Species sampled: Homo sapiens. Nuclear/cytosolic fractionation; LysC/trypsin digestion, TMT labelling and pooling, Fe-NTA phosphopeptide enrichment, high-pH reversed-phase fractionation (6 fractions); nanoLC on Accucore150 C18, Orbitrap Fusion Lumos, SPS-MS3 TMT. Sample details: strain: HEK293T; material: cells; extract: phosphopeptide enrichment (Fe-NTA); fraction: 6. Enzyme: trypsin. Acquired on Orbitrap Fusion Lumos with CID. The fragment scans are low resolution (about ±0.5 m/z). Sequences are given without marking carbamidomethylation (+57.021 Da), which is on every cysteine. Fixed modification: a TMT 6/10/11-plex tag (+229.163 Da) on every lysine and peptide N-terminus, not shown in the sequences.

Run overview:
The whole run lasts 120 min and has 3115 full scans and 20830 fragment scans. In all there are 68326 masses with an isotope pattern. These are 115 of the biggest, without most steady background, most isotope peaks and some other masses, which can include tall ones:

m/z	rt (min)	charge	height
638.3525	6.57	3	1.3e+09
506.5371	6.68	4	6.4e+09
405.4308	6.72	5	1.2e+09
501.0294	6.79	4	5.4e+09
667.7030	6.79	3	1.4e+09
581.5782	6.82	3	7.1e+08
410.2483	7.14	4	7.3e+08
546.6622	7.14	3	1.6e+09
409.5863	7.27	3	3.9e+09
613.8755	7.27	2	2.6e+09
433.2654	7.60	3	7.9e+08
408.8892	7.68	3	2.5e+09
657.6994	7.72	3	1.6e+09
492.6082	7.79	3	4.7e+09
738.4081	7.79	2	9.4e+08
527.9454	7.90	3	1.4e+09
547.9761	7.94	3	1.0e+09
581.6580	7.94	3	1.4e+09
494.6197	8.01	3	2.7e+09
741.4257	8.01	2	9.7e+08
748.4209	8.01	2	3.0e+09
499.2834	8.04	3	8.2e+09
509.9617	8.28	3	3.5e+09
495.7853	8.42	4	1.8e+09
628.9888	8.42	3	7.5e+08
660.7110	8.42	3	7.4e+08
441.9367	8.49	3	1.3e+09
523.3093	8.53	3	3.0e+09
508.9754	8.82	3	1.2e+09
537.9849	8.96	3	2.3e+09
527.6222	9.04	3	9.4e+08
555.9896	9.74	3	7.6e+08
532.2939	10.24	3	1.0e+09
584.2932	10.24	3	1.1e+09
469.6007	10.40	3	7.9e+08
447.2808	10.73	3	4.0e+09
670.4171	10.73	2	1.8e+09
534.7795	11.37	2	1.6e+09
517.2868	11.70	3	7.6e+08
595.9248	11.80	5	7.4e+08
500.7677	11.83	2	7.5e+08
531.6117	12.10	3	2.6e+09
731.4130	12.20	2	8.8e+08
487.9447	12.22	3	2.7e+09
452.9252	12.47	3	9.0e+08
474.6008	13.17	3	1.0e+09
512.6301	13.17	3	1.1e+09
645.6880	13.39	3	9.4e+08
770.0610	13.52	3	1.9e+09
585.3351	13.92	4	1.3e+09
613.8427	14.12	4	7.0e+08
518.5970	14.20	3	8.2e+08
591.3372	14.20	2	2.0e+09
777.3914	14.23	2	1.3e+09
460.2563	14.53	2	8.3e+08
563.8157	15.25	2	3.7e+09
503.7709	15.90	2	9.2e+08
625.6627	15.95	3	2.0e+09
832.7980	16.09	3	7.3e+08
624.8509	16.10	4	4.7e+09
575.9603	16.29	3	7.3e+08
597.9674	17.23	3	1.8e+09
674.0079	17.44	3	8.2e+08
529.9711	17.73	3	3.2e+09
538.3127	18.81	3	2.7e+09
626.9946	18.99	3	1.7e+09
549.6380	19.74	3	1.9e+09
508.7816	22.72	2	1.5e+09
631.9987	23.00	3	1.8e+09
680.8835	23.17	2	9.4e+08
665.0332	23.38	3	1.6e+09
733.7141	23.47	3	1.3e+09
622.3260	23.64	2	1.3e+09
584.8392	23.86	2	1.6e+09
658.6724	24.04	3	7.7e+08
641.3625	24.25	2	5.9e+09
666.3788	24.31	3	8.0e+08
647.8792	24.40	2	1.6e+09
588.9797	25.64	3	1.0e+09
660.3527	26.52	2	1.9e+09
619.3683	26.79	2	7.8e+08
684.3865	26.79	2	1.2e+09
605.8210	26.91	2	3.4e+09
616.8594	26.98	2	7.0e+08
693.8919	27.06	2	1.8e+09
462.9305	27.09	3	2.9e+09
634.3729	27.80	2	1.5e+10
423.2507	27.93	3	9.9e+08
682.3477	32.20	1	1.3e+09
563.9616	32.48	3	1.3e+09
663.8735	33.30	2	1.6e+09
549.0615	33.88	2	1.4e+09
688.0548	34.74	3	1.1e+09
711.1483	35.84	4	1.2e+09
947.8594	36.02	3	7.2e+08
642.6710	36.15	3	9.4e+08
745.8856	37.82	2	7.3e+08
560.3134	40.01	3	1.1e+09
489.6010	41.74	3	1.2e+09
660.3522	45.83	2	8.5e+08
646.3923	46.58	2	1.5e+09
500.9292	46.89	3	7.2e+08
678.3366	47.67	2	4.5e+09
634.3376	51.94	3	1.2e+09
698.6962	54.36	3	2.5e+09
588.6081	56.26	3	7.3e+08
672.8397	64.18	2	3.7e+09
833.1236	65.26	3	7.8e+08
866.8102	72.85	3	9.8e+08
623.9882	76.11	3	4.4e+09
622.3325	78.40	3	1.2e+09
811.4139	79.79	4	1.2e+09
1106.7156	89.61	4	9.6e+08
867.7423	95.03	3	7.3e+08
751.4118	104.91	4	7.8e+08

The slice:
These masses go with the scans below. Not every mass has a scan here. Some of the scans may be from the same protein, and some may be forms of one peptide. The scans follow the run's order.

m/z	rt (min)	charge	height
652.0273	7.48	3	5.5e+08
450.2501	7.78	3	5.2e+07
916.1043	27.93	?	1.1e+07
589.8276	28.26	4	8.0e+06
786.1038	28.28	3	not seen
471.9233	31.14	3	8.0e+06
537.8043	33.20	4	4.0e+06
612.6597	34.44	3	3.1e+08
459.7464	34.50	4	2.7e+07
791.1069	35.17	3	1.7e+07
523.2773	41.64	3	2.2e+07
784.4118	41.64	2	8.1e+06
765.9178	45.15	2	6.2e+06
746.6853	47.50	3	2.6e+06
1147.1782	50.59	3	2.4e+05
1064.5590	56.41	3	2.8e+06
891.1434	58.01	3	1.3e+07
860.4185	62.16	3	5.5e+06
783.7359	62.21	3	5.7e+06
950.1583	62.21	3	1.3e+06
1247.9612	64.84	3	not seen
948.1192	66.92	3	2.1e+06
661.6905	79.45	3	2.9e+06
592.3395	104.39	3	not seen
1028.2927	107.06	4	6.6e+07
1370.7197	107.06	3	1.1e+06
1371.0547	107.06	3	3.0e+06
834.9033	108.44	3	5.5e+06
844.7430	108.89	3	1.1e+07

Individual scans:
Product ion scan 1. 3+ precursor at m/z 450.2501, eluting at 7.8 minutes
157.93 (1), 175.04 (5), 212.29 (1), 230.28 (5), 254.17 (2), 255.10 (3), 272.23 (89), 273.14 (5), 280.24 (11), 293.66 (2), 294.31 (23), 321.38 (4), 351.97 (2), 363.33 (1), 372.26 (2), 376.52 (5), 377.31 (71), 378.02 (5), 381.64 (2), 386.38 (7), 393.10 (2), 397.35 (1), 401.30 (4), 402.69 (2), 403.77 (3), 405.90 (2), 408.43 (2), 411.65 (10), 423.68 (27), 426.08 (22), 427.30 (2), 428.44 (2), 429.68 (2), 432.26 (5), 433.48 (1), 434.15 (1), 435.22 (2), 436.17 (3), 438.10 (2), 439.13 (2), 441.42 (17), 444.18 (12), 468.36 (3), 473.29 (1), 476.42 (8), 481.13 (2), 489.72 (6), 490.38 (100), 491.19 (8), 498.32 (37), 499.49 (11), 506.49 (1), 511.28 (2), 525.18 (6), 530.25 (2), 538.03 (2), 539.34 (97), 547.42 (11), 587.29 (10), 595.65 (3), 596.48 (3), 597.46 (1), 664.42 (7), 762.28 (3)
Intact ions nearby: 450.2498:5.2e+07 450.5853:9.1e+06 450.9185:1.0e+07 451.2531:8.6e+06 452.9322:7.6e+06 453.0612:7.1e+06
Fragment assignments:
- 175.04: y1 +R
- 272.23: y2 +P
- 401.30: y3 +E
- 498.32: y4 +P
- 762.28: y6 +PS[Phospho]
- 587.29: b1 +K
- 294.31: b1²⁺
- 539.34: b5²⁺
- 254.17: y2-H2O
- 664.42: y6-H3PO4
- 377.31: b3-H3PO4²⁺
- 426.08: b4-H3PO4²⁺
- 490.38: b5-H3PO4²⁺
- 499.49: y4+i
First choice: KPS[Phospho]PEPR, likely

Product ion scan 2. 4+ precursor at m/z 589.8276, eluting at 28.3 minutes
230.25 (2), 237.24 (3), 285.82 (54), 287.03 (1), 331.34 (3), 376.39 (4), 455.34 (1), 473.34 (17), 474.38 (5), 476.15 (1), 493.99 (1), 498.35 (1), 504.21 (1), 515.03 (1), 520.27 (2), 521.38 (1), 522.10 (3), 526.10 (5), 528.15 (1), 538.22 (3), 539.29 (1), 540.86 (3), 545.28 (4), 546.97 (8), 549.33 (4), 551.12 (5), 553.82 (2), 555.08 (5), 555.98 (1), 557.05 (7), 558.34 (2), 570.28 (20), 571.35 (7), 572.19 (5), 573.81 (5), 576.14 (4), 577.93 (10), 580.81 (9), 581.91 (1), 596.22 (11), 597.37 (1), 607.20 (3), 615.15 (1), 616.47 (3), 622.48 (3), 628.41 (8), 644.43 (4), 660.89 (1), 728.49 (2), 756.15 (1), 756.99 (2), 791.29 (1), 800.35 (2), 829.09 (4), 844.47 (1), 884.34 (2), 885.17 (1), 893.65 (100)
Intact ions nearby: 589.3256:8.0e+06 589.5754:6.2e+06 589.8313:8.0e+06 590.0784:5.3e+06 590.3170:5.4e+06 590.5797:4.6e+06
Fragment assignments:
- 376.39: y1 +K
- 473.34: y2 +P
- 237.24: y2²⁺
- 570.28: y3 +P
- 285.82: y3²⁺
- 331.34: b1 +T
- 596.22: b4 +PPA
- 829.09: b12²⁺
- 893.65: b13²⁺ +E
- 474.38: y2+i
- 571.35: y3+i
- 597.37: b4+i
First choice: TPPAPKT[Phospho]PPSSGEPPK at M+1, likely; else TPPAPKTPPS[Phospho]SGEPPK at M+1, long shot; else TPPAPKTPPSS[Phospho]GEPPK at M+1, long shot
Protein: Microtubule-associated protein tau (MAPT, P10636)

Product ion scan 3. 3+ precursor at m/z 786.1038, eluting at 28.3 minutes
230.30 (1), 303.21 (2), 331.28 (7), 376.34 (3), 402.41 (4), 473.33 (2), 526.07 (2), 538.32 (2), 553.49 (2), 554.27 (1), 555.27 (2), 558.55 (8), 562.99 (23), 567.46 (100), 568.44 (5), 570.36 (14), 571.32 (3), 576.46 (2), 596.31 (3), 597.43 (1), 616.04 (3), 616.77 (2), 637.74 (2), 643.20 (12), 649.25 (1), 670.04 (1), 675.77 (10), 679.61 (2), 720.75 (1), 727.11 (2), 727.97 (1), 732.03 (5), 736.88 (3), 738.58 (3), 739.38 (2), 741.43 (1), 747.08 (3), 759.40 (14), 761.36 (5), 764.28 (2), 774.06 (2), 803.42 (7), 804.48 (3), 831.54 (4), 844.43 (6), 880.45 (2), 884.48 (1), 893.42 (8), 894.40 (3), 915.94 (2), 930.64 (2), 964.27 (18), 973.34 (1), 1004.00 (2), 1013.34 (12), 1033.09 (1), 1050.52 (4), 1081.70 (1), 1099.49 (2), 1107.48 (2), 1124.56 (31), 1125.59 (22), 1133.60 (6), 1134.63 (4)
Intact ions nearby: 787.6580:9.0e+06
Fragment assignments:
- 376.34: y1 +K
- 570.36: y3 +PP
- 1124.56: y9
- 562.99: y9²⁺
- 880.45: y12²⁺ +PKT[Phospho]
- 1013.34: y15²⁺ +PPA
- 675.77: y15³⁺
- 331.28: b1 +T
- 596.31: b4 +PPA
- 1050.52: b6 +PK
- 831.54: y12-H3PO4²⁺
- 1133.60: b7-H3PO4
- 567.46: b7-H3PO4²⁺
- 616.04: b8-H3PO4²⁺
- 844.43: b13-H3PO4²⁺
- 643.20: y15-H3PO4³⁺ or y14³⁺
- 964.27: y15-H3PO4²⁺ or y14²⁺
- 571.32: y3+i
- 597.43: b4+i
- 1125.59: y9+i
- 1134.63: b7-H3PO4+i
First choice: TPPAPKT[Phospho]PPSSGEPPK at M+1, very likely; else TPPAPKTPPSS[Phospho]GEPPK at M+1, long shot
Protein: Microtubule-associated protein tau (MAPT, P10636)

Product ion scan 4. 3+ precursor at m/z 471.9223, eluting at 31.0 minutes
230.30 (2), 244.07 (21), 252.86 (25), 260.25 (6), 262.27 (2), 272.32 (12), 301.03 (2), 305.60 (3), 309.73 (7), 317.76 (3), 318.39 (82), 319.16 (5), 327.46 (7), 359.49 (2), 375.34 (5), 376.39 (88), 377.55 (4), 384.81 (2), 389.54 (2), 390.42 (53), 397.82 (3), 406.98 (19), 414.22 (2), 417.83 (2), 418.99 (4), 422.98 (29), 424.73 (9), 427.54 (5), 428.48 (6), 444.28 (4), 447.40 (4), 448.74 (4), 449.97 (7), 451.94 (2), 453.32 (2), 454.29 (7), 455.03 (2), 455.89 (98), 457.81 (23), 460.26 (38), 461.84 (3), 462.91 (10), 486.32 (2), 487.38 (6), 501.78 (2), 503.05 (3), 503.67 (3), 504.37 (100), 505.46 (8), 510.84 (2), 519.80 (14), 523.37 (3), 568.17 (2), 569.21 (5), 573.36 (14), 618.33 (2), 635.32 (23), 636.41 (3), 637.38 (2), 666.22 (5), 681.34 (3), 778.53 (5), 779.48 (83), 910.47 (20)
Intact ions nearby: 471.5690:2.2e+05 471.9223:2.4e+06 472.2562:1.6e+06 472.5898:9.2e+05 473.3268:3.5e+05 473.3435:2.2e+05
Fragment assignments:
- 376.39: y1 +K
- 504.37: y2 +Q
- 252.86: y2²⁺
- 635.32: y3 +M
- 318.39: y3²⁺
- 569.21: b3 +GTT[Phospho]
- 666.22: b4 +P
- 779.48: b5 +L
- 390.42: b5²⁺
- 910.47: b6 +M
- 455.89: b6²⁺
- 519.80: b7²⁺ +Q
- 487.38: y2-NH3
- 406.98: b6-H3PO4²⁺
- 377.55: y1+i
- 505.46: y2+i
- 636.41: y3+i
First choice: GTT[Phospho]PLMQK, likely; else GT[Phospho]TPLMQK, long shot
Protein: Isoform 1AC of Catenin delta-1 (CTNND1, O60716-3)

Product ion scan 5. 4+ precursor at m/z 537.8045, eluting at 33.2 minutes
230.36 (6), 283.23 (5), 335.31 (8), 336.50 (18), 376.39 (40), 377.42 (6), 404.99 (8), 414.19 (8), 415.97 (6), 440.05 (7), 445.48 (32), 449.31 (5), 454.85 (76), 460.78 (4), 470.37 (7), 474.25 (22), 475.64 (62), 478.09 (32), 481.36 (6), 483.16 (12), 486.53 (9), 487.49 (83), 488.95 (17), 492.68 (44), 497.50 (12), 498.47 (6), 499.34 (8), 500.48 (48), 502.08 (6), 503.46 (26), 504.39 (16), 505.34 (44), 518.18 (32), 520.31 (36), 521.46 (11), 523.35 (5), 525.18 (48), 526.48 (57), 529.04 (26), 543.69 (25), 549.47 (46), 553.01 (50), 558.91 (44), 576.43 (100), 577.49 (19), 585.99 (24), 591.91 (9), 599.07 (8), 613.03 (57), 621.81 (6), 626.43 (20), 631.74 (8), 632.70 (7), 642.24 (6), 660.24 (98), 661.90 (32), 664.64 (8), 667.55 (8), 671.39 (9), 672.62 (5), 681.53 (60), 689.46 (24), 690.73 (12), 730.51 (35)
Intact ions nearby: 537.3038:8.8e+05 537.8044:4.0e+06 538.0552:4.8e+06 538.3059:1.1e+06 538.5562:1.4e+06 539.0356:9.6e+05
Fragment assignments:
- 376.39: y1 +K
- 475.64: y2 +V
- 576.43: y3 +T
- 689.46: y4 +L
- 449.31: y6²⁺ +AH
- 478.09: y7²⁺ +G
- 526.48: y8²⁺ +P
- 474.25: b2 +ED
- 626.43: b7²⁺
- 661.90: b8²⁺ +A
- 730.51: b9²⁺ +H
- 487.49: b9³⁺
- 500.48: b5-H3PO4²⁺
- 613.03: b8-H3PO4²⁺
- 681.53: b9-H3PO4²⁺
- 377.42: y1+i
First choice: EDS[Phospho]VKPGAHLTVK, near certain
Protein: Heterogeneous nuclear ribonucleoprotein A3 (HNRNPA3, P51991)

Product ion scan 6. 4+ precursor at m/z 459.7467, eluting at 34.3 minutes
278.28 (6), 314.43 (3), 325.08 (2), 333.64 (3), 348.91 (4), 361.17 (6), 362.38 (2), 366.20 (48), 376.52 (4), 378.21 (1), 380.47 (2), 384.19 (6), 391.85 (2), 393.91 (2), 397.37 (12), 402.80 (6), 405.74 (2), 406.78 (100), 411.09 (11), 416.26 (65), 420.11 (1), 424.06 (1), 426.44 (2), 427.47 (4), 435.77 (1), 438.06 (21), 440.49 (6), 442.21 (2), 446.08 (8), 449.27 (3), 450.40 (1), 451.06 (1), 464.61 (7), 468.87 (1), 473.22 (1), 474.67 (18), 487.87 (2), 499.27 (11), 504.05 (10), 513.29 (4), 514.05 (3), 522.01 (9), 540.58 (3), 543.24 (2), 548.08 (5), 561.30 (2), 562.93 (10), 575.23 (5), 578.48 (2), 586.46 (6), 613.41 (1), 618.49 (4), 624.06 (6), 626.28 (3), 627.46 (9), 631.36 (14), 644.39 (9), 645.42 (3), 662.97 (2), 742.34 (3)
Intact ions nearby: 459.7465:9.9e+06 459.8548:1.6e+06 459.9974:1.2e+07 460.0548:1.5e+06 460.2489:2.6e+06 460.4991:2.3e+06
Fragment assignments:
- 416.26: y3²⁺ +PKK
- 499.27: y4²⁺ +S[Phospho]
- 361.17: b1 +M
- 561.30: b3 +IS
- 742.34: b4 +T[Phospho]
- 504.05: b6²⁺ +PS[Phospho]
- 644.39: b4-H3PO4
- 645.42: b4-H3PO4+i
First choice: MIST[Phospho]PS[Phospho]PKK, very likely; else MIS[Phospho]TPS[Phospho]PKK, long shot
Protein: Nuclear cap-binding protein subunit 3 (NCBP3, Q53F19)

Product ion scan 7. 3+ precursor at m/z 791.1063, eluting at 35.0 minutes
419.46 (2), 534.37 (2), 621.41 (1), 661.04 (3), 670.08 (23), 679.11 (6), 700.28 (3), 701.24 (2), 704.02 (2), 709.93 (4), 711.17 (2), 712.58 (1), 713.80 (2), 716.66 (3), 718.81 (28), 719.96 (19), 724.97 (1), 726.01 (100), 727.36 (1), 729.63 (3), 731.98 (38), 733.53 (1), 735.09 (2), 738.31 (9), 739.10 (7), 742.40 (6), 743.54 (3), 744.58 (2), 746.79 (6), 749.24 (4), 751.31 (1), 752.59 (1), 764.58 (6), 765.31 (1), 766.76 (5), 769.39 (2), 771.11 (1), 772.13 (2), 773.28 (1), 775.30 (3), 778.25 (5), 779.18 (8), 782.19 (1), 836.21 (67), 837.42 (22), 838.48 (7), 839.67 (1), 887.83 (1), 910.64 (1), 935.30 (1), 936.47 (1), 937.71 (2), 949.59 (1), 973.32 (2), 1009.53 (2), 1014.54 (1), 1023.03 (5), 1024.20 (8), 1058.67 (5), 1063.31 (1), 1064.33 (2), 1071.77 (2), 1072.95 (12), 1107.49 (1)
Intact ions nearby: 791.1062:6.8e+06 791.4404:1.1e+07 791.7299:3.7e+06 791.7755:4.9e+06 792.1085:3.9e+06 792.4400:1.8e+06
Fragment assignments:
- 718.81: y9²⁺
- 973.32: y14-H3PO4²⁺
- 419.46: b6-H3PO4²⁺
- 670.08: y9-H3PO4²⁺ or y8²⁺
First choice: VAVVRT[Phospho]PPKS[Phospho]PSSAK, likely; else VAVVRTPPKS[Phospho]PS[Phospho]SAK, long shot; else VAVVRT[Phospho]PPKSPS[Phospho]SAK, long shot
Protein: Microtubule-associated protein tau (MAPT, P10636)

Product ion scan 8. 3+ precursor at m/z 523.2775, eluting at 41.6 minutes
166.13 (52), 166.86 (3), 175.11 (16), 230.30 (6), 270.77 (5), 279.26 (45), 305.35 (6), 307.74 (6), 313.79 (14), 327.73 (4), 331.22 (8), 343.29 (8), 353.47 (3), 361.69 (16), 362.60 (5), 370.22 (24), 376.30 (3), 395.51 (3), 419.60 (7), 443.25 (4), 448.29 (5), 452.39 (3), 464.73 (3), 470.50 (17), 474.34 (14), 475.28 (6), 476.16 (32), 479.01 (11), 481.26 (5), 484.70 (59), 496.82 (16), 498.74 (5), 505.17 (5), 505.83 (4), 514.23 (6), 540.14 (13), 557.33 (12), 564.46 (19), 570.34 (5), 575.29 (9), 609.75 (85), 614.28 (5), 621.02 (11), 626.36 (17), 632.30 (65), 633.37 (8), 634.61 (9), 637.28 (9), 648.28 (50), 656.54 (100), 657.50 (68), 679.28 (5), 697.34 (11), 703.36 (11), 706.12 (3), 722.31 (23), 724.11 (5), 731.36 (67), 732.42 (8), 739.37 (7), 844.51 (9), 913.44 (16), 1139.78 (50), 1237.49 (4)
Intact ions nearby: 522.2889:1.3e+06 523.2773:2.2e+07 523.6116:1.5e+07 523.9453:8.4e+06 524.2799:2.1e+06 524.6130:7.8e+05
Fragment assignments:
- 175.11: y1 +R
- 331.22: y2 +R
- 166.13: y2²⁺
- 557.33: y4 +PE
- 279.26: y4²⁺
- 343.29: b1 +L
- 474.34: b2 +M
- 575.29: b3 +T
- 632.30: b4 +G
- 731.36: b5 +V
- 844.51: b6 +I
- 1237.49: b9 +S[Phospho]PE
- 697.34: b10²⁺ +R
- 443.25: y3-NH3
- 626.36: y5-H3PO4
- 313.79: y5-H3PO4²⁺
- 739.37: y6-H3PO4
- 370.22: y6-H3PO4²⁺
- 448.29: y8-H3PO4²⁺
- 498.74: y9-H3PO4²⁺
- 564.46: y10-H3PO4²⁺
- 614.28: b4-H2O
- 913.44: b7-H3PO4
- 505.83: b8-H3PO4²⁺
- 570.34: b9-H3PO4²⁺
- 648.28: b10-H3PO4²⁺
- 633.37: b4+i
- 732.42: b5+i
First choice: LMTGVIS[Phospho]PERR, near certain
Protein: Maternal embryonic leucine zipper kinase (MELK, Q14680)

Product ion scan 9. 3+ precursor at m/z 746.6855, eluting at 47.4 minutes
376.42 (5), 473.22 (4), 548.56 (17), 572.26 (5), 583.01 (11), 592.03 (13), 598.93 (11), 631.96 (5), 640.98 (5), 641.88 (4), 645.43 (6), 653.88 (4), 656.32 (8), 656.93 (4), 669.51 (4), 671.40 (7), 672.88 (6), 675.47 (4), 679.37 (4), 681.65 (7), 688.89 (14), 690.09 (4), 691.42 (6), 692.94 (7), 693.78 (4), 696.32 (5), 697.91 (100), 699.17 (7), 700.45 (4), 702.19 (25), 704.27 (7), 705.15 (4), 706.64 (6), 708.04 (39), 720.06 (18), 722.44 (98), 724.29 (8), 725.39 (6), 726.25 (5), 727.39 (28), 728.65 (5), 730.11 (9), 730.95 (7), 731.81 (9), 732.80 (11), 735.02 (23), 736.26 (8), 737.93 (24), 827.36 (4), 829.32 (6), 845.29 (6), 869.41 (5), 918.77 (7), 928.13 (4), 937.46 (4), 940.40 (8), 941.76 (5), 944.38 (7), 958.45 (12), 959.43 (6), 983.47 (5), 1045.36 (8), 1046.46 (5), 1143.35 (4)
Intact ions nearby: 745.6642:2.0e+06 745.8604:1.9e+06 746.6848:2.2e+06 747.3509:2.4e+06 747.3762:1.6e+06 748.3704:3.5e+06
Fragment assignments:
- 645.43: y5
- 1143.35: y9
- 640.98: y10²⁺ +H
- 671.40: b4
- 958.45: b7 +SSI
- 548.56: b8²⁺ +H
- 598.93: b9²⁺ +T
- 829.32: y7-H3PO4
- 944.38: y8-H3PO4
- 592.03: y10-H3PO4²⁺
- 731.81: y12-H2O²⁺
- 940.40: b7-H2O
- 869.41: b14-H3PO4²⁺
- 983.47: b16-H3PO4²⁺
- 959.43: b7+i
First choice: DNLVSSIHTDDS[Phospho]LEVER, very likely
Protein: Zinc finger MYM-type protein 4 (ZMYM4, Q5VZL5)

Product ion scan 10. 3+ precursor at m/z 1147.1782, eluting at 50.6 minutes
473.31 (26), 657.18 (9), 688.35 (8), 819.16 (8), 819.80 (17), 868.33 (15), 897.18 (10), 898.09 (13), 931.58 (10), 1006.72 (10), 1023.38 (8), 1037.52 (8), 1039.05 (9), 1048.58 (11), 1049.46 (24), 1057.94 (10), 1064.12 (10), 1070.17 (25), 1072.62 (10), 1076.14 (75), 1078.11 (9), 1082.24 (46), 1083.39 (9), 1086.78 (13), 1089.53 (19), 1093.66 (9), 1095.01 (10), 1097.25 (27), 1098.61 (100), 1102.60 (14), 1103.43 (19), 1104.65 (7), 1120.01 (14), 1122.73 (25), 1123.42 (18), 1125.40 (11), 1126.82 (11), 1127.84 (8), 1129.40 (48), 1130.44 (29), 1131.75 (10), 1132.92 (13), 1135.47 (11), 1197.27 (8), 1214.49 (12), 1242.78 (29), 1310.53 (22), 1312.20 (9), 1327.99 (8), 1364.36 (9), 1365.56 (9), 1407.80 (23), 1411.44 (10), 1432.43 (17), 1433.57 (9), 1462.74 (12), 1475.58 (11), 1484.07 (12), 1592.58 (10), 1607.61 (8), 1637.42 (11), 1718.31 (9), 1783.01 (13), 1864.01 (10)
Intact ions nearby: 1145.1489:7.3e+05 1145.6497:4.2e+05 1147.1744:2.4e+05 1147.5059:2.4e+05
Fragment assignments: none made
First choice: unassigned

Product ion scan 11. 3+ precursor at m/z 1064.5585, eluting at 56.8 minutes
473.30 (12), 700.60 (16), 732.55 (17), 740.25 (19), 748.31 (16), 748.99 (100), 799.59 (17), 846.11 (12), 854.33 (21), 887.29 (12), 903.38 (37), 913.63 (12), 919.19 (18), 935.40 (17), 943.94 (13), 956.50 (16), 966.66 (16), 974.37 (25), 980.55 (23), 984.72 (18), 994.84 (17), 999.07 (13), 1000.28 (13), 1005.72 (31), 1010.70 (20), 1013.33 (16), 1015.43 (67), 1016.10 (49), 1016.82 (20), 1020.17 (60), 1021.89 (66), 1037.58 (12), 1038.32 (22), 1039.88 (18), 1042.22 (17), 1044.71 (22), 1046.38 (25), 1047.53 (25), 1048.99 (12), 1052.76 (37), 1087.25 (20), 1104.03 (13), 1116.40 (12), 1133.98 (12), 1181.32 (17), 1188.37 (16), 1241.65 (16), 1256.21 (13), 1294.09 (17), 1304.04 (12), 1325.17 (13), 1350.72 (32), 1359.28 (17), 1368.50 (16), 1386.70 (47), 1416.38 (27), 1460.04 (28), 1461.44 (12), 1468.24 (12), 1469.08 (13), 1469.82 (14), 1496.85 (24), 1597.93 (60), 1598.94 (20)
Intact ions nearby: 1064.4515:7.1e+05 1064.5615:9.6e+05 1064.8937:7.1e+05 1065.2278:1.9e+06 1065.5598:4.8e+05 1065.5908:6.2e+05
Fragment assignments:
- 732.55: y4
- 974.37: y6 +QN
- 1386.70: y10
- 1597.93: y12 +PN
- 799.59: y12²⁺
- 887.29: b6
- 903.38: b14²⁺
- 1052.76: b17²⁺ +PTT
- 956.50: y6-H2O
- 1104.03: y18-H3PO4²⁺
- 748.99: b12-H3PO4²⁺
- 854.33: b14-H3PO4²⁺
- 1598.94: y12+i
First choice: ETSQVILRPSSS[Phospho]PNPTTIQNENLK, likely; else ETSQVILRPSS[Phospho]SPNPTTIQNENLK, long shot; else ETSQVILRPS[Phospho]SSPNPTTIQNENLK, long shot
Protein: Kinase D-interacting substrate of 220 kDa (KIDINS220, Q9ULH0)

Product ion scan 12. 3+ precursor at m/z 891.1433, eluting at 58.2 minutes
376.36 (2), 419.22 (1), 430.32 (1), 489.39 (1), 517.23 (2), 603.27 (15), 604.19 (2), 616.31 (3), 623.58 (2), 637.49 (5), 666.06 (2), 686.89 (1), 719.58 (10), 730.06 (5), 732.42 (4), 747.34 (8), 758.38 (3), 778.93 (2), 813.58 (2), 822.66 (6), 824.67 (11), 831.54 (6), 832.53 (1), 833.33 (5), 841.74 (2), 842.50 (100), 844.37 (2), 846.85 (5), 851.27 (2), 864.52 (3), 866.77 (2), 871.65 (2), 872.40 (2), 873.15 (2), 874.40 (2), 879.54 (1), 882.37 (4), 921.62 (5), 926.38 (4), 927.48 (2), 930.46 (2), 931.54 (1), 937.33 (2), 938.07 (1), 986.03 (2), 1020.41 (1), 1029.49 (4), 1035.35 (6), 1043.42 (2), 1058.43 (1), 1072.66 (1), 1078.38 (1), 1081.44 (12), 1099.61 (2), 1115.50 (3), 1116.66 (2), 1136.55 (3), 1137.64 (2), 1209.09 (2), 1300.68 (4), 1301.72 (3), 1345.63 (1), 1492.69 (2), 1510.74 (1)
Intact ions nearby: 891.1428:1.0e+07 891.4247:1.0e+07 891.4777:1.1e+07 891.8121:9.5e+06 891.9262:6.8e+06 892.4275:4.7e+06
Fragment assignments:
- 376.36: y1 +K
- 603.27: y3 +NL
- 732.42: y4 +E
- 831.54: y5 +V
- 930.46: y6 +V
- 1115.50: y8 +GQ
- 1300.68: y10 +GQ
- 719.58: y11²⁺ +H
- 824.67: y13²⁺ +PI
- 517.23: b3 +TVS
- 926.38: b8-H3PO4
- 1136.55: b10-H3PO4
- 637.49: b11-H3PO4²⁺
- 666.06: b12-H3PO4²⁺
- 730.06: b13-H3PO4²⁺
- 822.66: b15-H3PO4²⁺
- 921.62: b17-H3PO4²⁺
- 1099.61: b20-H3PO4²⁺
- 604.19: y3+i
- 832.53: y5+i
- 927.48: b8-H3PO4+i
- 931.54: y6+i
- 1116.66: y8+i
- 1137.64: b10-H3PO4+i
- 1301.72: y10+i
First choice: TVSPGSVS[Phospho]PIHGQGQVVENLK, toss-up; else TVSPGS[Phospho]VSPIHGQGQVVENLK, long shot
Protein: Intersectin-2 (ITSN2, Q9NZM3)

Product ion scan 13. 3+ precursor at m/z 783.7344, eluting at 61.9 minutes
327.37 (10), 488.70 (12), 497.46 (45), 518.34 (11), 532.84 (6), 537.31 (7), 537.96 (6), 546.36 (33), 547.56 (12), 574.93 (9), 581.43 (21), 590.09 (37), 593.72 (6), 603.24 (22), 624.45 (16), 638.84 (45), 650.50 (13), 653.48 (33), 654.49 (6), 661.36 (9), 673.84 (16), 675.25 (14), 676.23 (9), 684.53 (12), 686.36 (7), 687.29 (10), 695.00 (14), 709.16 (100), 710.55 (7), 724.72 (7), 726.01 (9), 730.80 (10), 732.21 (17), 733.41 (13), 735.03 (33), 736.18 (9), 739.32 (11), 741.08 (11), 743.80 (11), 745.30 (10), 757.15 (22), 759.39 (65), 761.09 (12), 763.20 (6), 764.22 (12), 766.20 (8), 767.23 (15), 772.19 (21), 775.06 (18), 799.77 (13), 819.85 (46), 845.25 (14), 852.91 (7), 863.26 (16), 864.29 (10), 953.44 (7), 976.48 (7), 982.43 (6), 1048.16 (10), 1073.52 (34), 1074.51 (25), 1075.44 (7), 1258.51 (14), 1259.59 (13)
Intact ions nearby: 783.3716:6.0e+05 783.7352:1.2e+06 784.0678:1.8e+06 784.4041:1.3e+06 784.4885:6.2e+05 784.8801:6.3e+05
Fragment assignments:
- 661.36: y6
- 732.21: y7 +A
- 863.26: y8 +M
- 1073.52: y10 +PL
- 537.31: y10²⁺
- 1258.51: y12 +AN
- 799.77: y15²⁺ +PQD
- 546.36: b7²⁺
- 638.84: b9²⁺ +AN
- 743.80: b11²⁺ +PL
- 653.48: b4-H3PO4
- 327.37: b4-H3PO4²⁺
- 497.46: b7-H3PO4²⁺
- 532.84: b8-H3PO4²⁺
- 590.09: b9-H3PO4²⁺
- 695.00: b11-H3PO4²⁺
- 735.03: b11-H2O²⁺
- 852.91: b14-H3PO4²⁺
- 488.70: y9²⁺ or b6²⁺
- 687.29: y13²⁺ or b10²⁺
- 845.25: y8-H2O or b13²⁺
- 654.49: b4-H3PO4+i
- 864.29: y8+i
- 1074.51: y10+i
- 1259.59: y12+i
First choice: VRVS[Phospho]PQDANPLMANGTLTR, near certain
Protein: Isoform 1AC of Catenin delta-1 (CTNND1, O60716-3) (or a close relative)

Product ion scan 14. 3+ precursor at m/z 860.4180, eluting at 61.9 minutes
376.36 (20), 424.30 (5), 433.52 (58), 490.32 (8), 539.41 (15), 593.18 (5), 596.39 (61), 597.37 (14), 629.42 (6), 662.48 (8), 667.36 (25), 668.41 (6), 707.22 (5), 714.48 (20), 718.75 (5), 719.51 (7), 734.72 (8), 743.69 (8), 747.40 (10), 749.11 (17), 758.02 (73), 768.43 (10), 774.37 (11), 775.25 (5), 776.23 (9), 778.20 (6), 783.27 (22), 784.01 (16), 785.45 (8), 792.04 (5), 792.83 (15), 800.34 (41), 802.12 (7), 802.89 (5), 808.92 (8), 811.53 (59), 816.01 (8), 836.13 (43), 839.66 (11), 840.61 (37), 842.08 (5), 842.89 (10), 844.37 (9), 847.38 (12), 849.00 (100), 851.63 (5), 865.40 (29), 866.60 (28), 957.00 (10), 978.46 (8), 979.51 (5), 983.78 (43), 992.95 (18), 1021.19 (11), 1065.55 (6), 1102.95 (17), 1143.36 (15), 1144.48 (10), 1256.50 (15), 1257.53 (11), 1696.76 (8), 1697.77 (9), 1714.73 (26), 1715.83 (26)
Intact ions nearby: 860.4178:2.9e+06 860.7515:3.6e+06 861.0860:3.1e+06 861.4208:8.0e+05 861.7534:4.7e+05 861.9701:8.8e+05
Fragment assignments:
- 376.36: y1 +K
- 539.41: y2 +Y
- 596.39: y3 +G
- 667.36: y4 +A
- 768.43: y5 +T
- 865.40: y6 +P
- 433.52: y6²⁺
- 978.46: y7 +L
- 1065.55: y8 +S
- 662.48: y11²⁺ +GNS
- 718.75: y12²⁺ +L
- 593.18: b3 +SFE
- 707.22: b4 +N
- 1143.36: b8
- 1256.50: b9 +L
- 714.48: b11²⁺ +GN
- 758.02: b12²⁺ +S
- 1714.73: b14 +SL
- 957.00: b16²⁺ +PT
- 1021.19: b18²⁺ +AG
- 1102.95: b19²⁺ +Y
- 847.38: y6-H2O
- 844.37: y15-H2O²⁺
- 1696.76: b14-H2O
- 808.92: b14-H3PO4²⁺
- 849.00: b14-H2O²⁺
- 983.78: b17-H2O²⁺
- 776.23: b5-H3PO4 or y13²⁺
- 597.37: y3+i
- 668.41: y4+i
- 979.51: y7+i
- 1144.48: b8+i
- 1257.53: b9+i
- 1715.83: b14+i
First choice: SFENS[Phospho]PGDLGNSSLPTAGYK, near certain
Protein: Protein AF-10 (MLLT10, P55197)

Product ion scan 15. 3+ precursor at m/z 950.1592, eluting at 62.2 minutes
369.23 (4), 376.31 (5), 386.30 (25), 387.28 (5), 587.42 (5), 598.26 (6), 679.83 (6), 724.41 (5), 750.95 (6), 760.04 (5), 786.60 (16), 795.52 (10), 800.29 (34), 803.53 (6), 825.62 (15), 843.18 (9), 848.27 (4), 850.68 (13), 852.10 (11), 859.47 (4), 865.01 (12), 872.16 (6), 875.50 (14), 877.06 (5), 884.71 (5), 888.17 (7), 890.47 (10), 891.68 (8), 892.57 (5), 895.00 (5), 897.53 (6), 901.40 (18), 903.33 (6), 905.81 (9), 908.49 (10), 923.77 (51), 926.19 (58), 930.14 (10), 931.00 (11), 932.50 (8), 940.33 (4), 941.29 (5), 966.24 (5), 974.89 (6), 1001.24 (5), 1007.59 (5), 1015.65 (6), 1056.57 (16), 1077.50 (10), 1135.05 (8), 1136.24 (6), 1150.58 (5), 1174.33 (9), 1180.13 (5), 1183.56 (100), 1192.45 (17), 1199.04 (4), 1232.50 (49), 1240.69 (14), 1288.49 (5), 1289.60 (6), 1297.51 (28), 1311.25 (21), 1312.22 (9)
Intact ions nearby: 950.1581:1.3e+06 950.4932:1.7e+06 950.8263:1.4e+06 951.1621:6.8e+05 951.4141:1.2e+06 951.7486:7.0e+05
Fragment assignments:
- 386.30: y3 +NPR
- 598.26: y5 +PD
- 875.50: y16²⁺
- 587.42: b1 +K
- 803.53: b3 +SE
- 800.29: b10²⁺
- 1232.50: b18²⁺
- 369.23: y3-NH3
- 931.00: y17-H2O²⁺
- 679.83: b8-H3PO4²⁺
- 843.18: b12-H3PO4²⁺
- 1077.50: b16-H3PO4²⁺
- 1183.56: b18-H3PO4²⁺
- 786.60: b11-H3PO4²⁺ or b3-NH3
- 387.28: y3+i
First choice: KSES[Phospho]EVEEAAAIIAQRPDNPR, likely; else KS[Phospho]ESEVEEAAAIIAQRPDNPR, long shot
Protein: Drebrin (DBN1, Q16643)

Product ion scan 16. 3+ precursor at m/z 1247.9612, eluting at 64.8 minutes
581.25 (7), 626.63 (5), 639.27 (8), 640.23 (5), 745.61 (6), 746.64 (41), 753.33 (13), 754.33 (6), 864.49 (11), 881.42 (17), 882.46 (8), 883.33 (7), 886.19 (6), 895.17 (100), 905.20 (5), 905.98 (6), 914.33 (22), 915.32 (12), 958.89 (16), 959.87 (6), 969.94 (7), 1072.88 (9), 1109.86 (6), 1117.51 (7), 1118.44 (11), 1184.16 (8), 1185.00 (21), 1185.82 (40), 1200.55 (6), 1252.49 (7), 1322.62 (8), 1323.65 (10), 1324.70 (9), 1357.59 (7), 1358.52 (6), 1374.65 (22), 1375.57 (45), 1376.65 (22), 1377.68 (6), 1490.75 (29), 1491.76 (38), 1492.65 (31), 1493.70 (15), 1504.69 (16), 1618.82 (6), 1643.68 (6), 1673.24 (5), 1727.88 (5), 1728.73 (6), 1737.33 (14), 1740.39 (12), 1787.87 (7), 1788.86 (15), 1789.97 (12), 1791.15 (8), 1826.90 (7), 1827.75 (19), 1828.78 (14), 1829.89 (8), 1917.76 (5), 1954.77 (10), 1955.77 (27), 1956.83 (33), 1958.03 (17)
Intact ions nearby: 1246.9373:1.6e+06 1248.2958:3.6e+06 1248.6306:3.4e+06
Fragment assignments:
- 753.33: y6
- 881.42: y7 +Q
- 1322.62: y12
- 1490.75: y14 +PA
- 1787.87: y17 +PSL
- 958.89: y18²⁺ +Q
- 1185.00: y22²⁺
- 1374.65: b10
- 1727.88: b13 +PQQ
- 1826.90: b14 +V
- 1954.77: b15 +Q
- 1375.57: y13-H2O
- 1643.68: y31-H3PO4²⁺
- 1357.59: b10-NH3
- 1728.73: b14-H3PO4
- 1117.51: b18-H2O²⁺
- 639.27: b4-H3PO4 or y5-NH3
- 864.49: y7-NH3 or b13²⁺
- 914.33: b6-NH3 or b14²⁺
- 754.33: y6+i
- 882.46: y7+i
- 1358.52: b10-NH3+i
- 1376.65: y13-H2O+i
First choice: QTPT[Phospho]PPTTQLPQQVQPSLPAAPSADQPQQQPR, long shot; else QT[Phospho]PTPPTTQLPQQVQPSLPAAPSADQPQQQPR, long shot; else QTPTPPTT[Phospho]QLPQQVQPSLPAAPSADQPQQQPR, long shot; else QTPTPPT[Phospho]TQLPQQVQPSLPAAPSADQPQQQPR, long shot
Protein: Histone acetyltransferase p300 (EP300, Q09472)

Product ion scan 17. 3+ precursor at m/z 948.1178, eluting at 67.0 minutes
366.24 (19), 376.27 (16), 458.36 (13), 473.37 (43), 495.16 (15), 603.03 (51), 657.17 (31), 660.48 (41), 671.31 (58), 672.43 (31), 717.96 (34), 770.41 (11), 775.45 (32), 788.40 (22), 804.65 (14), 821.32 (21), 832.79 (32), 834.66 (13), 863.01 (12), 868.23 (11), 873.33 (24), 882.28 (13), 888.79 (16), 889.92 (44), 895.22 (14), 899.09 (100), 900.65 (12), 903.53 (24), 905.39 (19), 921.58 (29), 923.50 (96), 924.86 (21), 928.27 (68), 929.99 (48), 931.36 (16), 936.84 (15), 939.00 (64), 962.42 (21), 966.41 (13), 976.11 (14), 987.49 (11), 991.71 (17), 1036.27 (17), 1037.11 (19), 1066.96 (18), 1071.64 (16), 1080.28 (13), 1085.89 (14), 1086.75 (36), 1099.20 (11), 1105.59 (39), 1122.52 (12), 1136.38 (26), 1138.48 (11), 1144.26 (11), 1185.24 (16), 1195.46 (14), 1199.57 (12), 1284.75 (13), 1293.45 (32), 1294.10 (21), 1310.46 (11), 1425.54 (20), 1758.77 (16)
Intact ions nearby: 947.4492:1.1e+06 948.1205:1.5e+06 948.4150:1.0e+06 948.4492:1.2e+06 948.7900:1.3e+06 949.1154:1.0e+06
Fragment assignments:
- 376.27: y1 +K
- 473.37: y2 +P
- 603.03: y6²⁺
- 660.48: y7²⁺ +D
- 717.96: y8²⁺ +D
- 775.45: y9²⁺ +D
- 832.79: y10²⁺ +D
- 962.42: y13²⁺ +GSD
- 458.36: b2 +VE
- 1293.45: b9
- 1037.11: y14-H2O²⁺
- 1144.26: y16-H3PO4²⁺
- 821.32: b5-H3PO4
- 1195.46: b9-H3PO4
- 1310.46: b10-H3PO4
- 1425.54: b11-H3PO4
- 1080.28: b15-H3PO4²⁺
- 1136.38: b16-H3PO4²⁺
- 1185.24: b17-H3PO4²⁺
First choice: VEMYS[Phospho]GSDDDDDFNKLPK, likely; else VEMYSGS[Phospho]DDDDDFNKLPK, long shot
Protein: Eukaryotic translation initiation factor 5B (EIF5B, O60841)

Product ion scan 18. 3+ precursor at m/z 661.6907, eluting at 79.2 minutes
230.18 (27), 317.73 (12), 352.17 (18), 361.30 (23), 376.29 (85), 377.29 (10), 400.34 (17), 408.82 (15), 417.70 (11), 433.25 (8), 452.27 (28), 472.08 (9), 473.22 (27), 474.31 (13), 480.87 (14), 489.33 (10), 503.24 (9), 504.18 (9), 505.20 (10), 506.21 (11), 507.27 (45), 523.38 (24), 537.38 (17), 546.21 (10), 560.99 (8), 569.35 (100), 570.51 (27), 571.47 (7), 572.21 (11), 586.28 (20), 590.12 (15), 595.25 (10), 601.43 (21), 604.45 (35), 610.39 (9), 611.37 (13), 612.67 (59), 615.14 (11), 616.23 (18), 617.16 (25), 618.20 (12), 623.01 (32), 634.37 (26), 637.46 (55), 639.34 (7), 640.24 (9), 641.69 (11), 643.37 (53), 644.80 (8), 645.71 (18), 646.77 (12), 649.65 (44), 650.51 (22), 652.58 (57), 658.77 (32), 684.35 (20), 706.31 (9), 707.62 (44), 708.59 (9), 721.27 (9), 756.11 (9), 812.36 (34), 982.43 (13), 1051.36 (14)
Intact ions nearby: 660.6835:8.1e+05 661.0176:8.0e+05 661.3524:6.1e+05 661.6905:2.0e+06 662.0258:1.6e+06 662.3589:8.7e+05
Fragment assignments:
- 569.35: y5
- 684.35: y6 +D
- 812.36: y7 +Q
- 982.43: y9 +GL
- 400.34: b2 +GI
- 634.37: b4 +PH
- 317.73: b4²⁺
- 721.27: b5 +S
- 361.30: b5²⁺
- 417.70: b6²⁺ +L
- 586.28: b9²⁺ +S[Phospho]GL
- 452.27: b7-H3PO4²⁺
- 480.87: b8-H3PO4²⁺
- 537.38: b9-H3PO4²⁺
- 601.43: b10-H3PO4²⁺
- 658.77: b11-H3PO4²⁺
- 707.62: b12-H3PO4²⁺ or b11²⁺
- 570.51: y5+i
First choice: GIPHSLS[Phospho]GLQDPIIAR, likely; else GIPHS[Phospho]LSGLQDPIIAR, long shot
Protein: Kinase D-interacting substrate of 220 kDa (KIDINS220, Q9ULH0)

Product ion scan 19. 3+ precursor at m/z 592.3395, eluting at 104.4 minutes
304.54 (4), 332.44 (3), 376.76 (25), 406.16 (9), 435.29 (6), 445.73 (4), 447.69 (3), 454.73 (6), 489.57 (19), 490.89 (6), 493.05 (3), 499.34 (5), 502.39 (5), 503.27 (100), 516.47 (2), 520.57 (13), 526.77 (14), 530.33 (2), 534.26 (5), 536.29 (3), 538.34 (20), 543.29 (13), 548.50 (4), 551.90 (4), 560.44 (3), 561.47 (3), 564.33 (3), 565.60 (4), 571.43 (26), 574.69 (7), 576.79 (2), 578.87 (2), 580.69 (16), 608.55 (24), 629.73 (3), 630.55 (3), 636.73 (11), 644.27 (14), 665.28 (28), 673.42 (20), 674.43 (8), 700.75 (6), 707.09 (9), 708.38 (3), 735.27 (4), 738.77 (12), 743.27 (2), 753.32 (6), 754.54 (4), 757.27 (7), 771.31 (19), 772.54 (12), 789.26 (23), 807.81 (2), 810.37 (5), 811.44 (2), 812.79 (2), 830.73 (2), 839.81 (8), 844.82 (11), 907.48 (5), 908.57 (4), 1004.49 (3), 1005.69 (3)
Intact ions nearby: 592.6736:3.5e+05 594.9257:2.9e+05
Fragment assignments: none made
First choice: no reliable match

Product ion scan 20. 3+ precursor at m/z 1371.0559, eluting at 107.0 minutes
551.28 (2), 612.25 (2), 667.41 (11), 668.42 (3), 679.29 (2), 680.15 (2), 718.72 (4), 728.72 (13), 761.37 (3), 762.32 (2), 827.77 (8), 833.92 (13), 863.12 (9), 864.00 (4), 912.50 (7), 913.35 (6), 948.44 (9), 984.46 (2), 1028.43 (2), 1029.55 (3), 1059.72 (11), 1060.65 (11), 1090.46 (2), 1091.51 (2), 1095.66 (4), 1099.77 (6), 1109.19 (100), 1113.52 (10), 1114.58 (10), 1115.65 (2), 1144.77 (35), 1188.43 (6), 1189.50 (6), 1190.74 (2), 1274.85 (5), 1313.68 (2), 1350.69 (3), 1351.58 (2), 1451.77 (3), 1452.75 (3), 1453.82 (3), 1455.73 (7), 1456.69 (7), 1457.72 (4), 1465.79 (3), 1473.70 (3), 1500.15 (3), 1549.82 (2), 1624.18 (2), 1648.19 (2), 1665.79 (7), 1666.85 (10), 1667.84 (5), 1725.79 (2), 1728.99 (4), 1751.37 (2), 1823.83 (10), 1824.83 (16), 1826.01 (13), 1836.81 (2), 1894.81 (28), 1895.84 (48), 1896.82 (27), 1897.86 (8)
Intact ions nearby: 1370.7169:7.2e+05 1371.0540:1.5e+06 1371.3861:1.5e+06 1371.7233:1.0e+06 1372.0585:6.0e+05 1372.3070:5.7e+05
Fragment assignments:
- 667.41: y4
- 1188.43: y9
- 1455.73: y12 +PGL
- 728.72: y12²⁺
- 1665.79: y14 +PL
- 984.46: b8
- 1113.52: b9 +E
- 863.12: b16²⁺
- 1823.83: b17 +V
- 1894.81: b18 +A
- 1090.46: y9-H3PO4
- 1452.75: b29-H2O²⁺
- 1059.72: y20-H3PO4²⁺ or y19²⁺
- 668.42: y4+i
- 1456.69: y12+i
First choice: TVLGPDTAEPATAEAAVAPPDAGLPLPGLPAEGS[Phospho]PPPK at M+1, very likely
Protein: A-kinase anchor protein 1, mitochondrial (AKAP1, Q92667)

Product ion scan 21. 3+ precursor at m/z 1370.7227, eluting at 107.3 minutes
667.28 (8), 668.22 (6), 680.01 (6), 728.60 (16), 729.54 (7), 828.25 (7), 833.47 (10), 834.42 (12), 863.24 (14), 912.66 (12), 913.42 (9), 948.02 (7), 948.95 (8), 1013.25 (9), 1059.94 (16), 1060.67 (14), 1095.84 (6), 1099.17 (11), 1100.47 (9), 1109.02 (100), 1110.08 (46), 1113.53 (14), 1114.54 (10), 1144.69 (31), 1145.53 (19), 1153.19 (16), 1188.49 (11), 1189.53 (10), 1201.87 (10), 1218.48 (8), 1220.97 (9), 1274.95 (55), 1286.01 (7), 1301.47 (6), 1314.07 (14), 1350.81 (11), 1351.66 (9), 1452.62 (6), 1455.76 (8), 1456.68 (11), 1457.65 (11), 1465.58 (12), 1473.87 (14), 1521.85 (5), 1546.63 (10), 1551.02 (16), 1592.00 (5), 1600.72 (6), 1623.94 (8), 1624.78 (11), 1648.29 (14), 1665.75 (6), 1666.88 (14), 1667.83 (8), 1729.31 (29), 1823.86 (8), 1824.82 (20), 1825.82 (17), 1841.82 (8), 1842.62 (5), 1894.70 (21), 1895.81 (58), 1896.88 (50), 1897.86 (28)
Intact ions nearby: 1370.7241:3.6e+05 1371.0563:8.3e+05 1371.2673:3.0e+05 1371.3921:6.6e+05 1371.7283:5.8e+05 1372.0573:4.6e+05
Fragment assignments:
- 667.28: y4
- 834.42: y5 +S[Phospho]
- 1188.49: y9
- 1301.47: y10 +L
- 1455.76: y12 +PG
- 728.60: y12²⁺
- 1665.75: y14 +PL
- 833.47: y14²⁺
- 1109.02: y20²⁺
- 1113.53: b9
- 1823.86: b17
- 912.66: b17²⁺
- 948.02: b18²⁺ +A
- 1600.72: y32-H3PO4²⁺
- 1841.82: y37-H3PO4²⁺
- 1059.94: y19²⁺ or y20-H3PO4²⁺
- 1114.54: b9+i
- 1189.53: y9+i
First choice: TVLGPDTAEPATAEAAVAPPDAGLPLPGLPAEGS[Phospho]PPPK, very likely
Protein: A-kinase anchor protein 1, mitochondrial (AKAP1, Q92667)

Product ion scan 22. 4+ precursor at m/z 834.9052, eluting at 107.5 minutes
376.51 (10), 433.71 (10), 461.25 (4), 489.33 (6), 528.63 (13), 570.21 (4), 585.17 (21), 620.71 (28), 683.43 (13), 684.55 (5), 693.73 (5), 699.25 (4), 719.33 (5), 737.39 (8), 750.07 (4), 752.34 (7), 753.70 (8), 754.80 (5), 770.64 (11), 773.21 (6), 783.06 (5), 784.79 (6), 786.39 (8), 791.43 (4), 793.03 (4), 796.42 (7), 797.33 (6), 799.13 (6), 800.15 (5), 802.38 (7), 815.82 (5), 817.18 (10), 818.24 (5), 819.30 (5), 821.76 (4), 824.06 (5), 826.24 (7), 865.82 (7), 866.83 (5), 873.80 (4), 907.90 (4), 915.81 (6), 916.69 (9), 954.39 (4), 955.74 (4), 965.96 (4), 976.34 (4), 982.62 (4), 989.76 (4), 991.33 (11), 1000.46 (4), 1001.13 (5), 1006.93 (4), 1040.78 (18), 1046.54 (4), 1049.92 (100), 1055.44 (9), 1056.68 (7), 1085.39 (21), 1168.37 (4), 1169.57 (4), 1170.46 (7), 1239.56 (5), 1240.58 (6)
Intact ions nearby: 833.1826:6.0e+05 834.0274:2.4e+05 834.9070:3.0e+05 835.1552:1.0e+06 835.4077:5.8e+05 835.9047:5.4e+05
Fragment assignments:
- 461.25: y4
- 719.33: y6 +EE
- 976.34: y8 +QE
- 915.81: y15²⁺
- 1049.92: y18²⁺ +PAV
- 1085.39: y19²⁺ +A
- 570.21: b3 +INI
- 683.43: b4 +L
- 770.64: b5 +S
- 1055.44: b8 +LDG
- 528.63: b8²⁺
- 585.17: b9²⁺ +L
- 916.69: y16-H3PO4²⁺
- 1000.46: y18-H3PO4²⁺
- 1040.78: y18-H2O²⁺ or y18-NH3²⁺
- 684.55: b4+i
First choice: INILSLDGLAPAVSENS[Phospho]DLEQEEESAQR, likely; else INILSLDGLAPAVS[Phospho]ENSDLEQEEESAQR, long shot; else INILSLDGLAPAVSENSDLEQEEES[Phospho]AQR, long shot
Protein: Uncharacterized protein C19orf44 (C19orf44, Q9H6X5)

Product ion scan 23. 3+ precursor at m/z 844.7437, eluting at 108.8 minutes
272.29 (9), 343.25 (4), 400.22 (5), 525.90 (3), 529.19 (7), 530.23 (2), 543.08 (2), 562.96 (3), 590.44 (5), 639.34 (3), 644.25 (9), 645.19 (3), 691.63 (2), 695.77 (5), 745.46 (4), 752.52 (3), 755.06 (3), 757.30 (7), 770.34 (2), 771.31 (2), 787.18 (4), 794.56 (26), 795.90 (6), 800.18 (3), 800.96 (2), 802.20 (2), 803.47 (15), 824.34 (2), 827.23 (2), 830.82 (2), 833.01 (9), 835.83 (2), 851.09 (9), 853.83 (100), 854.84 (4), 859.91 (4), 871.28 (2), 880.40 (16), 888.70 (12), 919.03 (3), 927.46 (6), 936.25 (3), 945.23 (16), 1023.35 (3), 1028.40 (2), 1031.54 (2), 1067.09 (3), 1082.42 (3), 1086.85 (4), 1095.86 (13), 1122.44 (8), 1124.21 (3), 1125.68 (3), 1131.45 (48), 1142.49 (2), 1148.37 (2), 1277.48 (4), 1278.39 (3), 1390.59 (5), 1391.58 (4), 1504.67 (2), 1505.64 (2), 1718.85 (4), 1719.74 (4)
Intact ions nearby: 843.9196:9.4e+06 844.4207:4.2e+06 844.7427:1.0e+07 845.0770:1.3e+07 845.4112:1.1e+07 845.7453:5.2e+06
Fragment assignments:
- 272.29: y2 +PR
- 343.25: y3 +A
- 400.22: y4 +G
- 529.19: y5 +E
- 644.25: y6 +D
- 927.46: y9 +LGL
- 1028.40: y10 +T
- 1142.49: y11 +N
- 830.82: y15²⁺
- 1148.37: b7
- 1277.48: b8 +E
- 1390.59: b9 +L
- 1504.67: b10 +N
- 803.47: b11²⁺ +T
- 1718.85: b12 +L
- 859.91: b12²⁺
- 888.70: b13²⁺ +G
- 945.23: b14²⁺ +L
- 1067.09: b16²⁺ +DE
- 1095.86: b17²⁺ +G
- 794.56: b11-H2O²⁺
- 851.09: b12-H2O²⁺
- 1131.45: b18²⁺ or b7-NH3
- 645.19: y6+i
- 1278.39: b8+i
- 1391.58: b9+i
- 1505.64: b10+i
- 1719.74: b12+i
First choice: TLNFS[Phospho]FEELNTLGLDEGAPR, likely; else T[Phospho]LNFSFEELNTLGLDEGAPR, long shot
Protein: Kinase D-interacting substrate of 220 kDa (KIDINS220, Q9ULH0)

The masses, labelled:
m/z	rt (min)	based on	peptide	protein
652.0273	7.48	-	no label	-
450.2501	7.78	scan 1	KPS[Phospho]PEPR (uncertain)	-
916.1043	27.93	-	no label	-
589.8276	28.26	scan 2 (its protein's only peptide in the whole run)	TPPAPKT[Phospho]PPSSGEPPK at M+1 (site uncertain)	MAPT (rests on one peptide)
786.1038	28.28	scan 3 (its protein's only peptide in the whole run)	TPPAPKT[Phospho]PPSSGEPPK at M+1 (site uncertain)	MAPT (rests on one peptide)
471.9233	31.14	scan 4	GTT[Phospho]PLMQK (site uncertain)	CTNND1
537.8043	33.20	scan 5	EDS[Phospho]VKPGAHLTVK	HNRNPA3
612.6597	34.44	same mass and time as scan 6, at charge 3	MIST[Phospho]PS[Phospho]PKK (site uncertain)	NCBP3
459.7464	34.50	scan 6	MIST[Phospho]PS[Phospho]PKK (site uncertain)	NCBP3
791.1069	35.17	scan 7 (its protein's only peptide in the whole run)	VAVVRT[Phospho]PPKS[Phospho]PSSAK (site uncertain)	MAPT (rests on one peptide)
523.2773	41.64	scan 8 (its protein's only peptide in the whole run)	LMTGVIS[Phospho]PERR	MELK (rests on one peptide)
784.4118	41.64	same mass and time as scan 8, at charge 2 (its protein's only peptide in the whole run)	LMTGVIS[Phospho]PERR	MELK (rests on one peptide)
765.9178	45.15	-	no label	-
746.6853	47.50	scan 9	DNLVSSIHTDDS[Phospho]LEVER	ZMYM4
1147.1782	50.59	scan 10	no label	-
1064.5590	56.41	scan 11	ETSQVILRPSSS[Phospho]PNPTTIQNENLK (site uncertain)	KIDINS220
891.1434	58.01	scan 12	TVSPGSVS[Phospho]PIHGQGQVVENLK (site uncertain)	ITSN2
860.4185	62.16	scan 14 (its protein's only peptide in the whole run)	SFENS[Phospho]PGDLGNSSLPTAGYK	MLLT10 (rests on one peptide)
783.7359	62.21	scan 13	VRVS[Phospho]PQDANPLMANGTLTR	CTNND1 (or a close relative)
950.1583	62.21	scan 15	KSES[Phospho]EVEEAAAIIAQRPDNPR (site uncertain)	DBN1
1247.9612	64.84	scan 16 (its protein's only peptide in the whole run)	QTPT[Phospho]PPTTQLPQQVQPSLPAAPSADQPQQQPR (site uncertain)	EP300 (rests on one peptide)
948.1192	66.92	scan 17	VEMYS[Phospho]GSDDDDDFNKLPK (site uncertain)	EIF5B
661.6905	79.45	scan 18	GIPHSLS[Phospho]GLQDPIIAR (site uncertain)	KIDINS220
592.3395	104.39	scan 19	no label	-
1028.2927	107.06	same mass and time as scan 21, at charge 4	TVLGPDTAEPATAEAAVAPPDAGLPLPGLPAEGS[Phospho]PPPK	AKAP1
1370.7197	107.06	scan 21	TVLGPDTAEPATAEAAVAPPDAGLPLPGLPAEGS[Phospho]PPPK	AKAP1
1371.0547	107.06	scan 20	TVLGPDTAEPATAEAAVAPPDAGLPLPGLPAEGS[Phospho]PPPK at M+1	AKAP1
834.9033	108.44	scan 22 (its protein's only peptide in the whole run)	INILSLDGLAPAVSENS[Phospho]DLEQEEESAQR (site uncertain)	C19orf44 (rests on one peptide)
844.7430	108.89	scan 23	TLNFS[Phospho]FEELNTLGLDEGAPR (site uncertain)	KIDINS220

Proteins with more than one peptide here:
- Scans 2, 3 and 7: 2 peptides of Microtubule-associated protein tau (MAPT, P10636). These scans cover residues 492-507 and 543-557 of its 758 residues.
- Scans 4 and 13: 2 peptides of Isoform 1AC of Catenin delta-1 (CTNND1, O60716-3). These scans cover residues 44-62 and 931-938 of its 939 residues. 1 of the peptides could also come from a close relative.
- Scans 11, 18 and 23: 3 peptides of Kinase D-interacting substrate of 220 kDa (KIDINS220, Q9ULH0). These scans cover residues 1325-1344, 1627-1642 and 1707-1730 of its 1771 residues.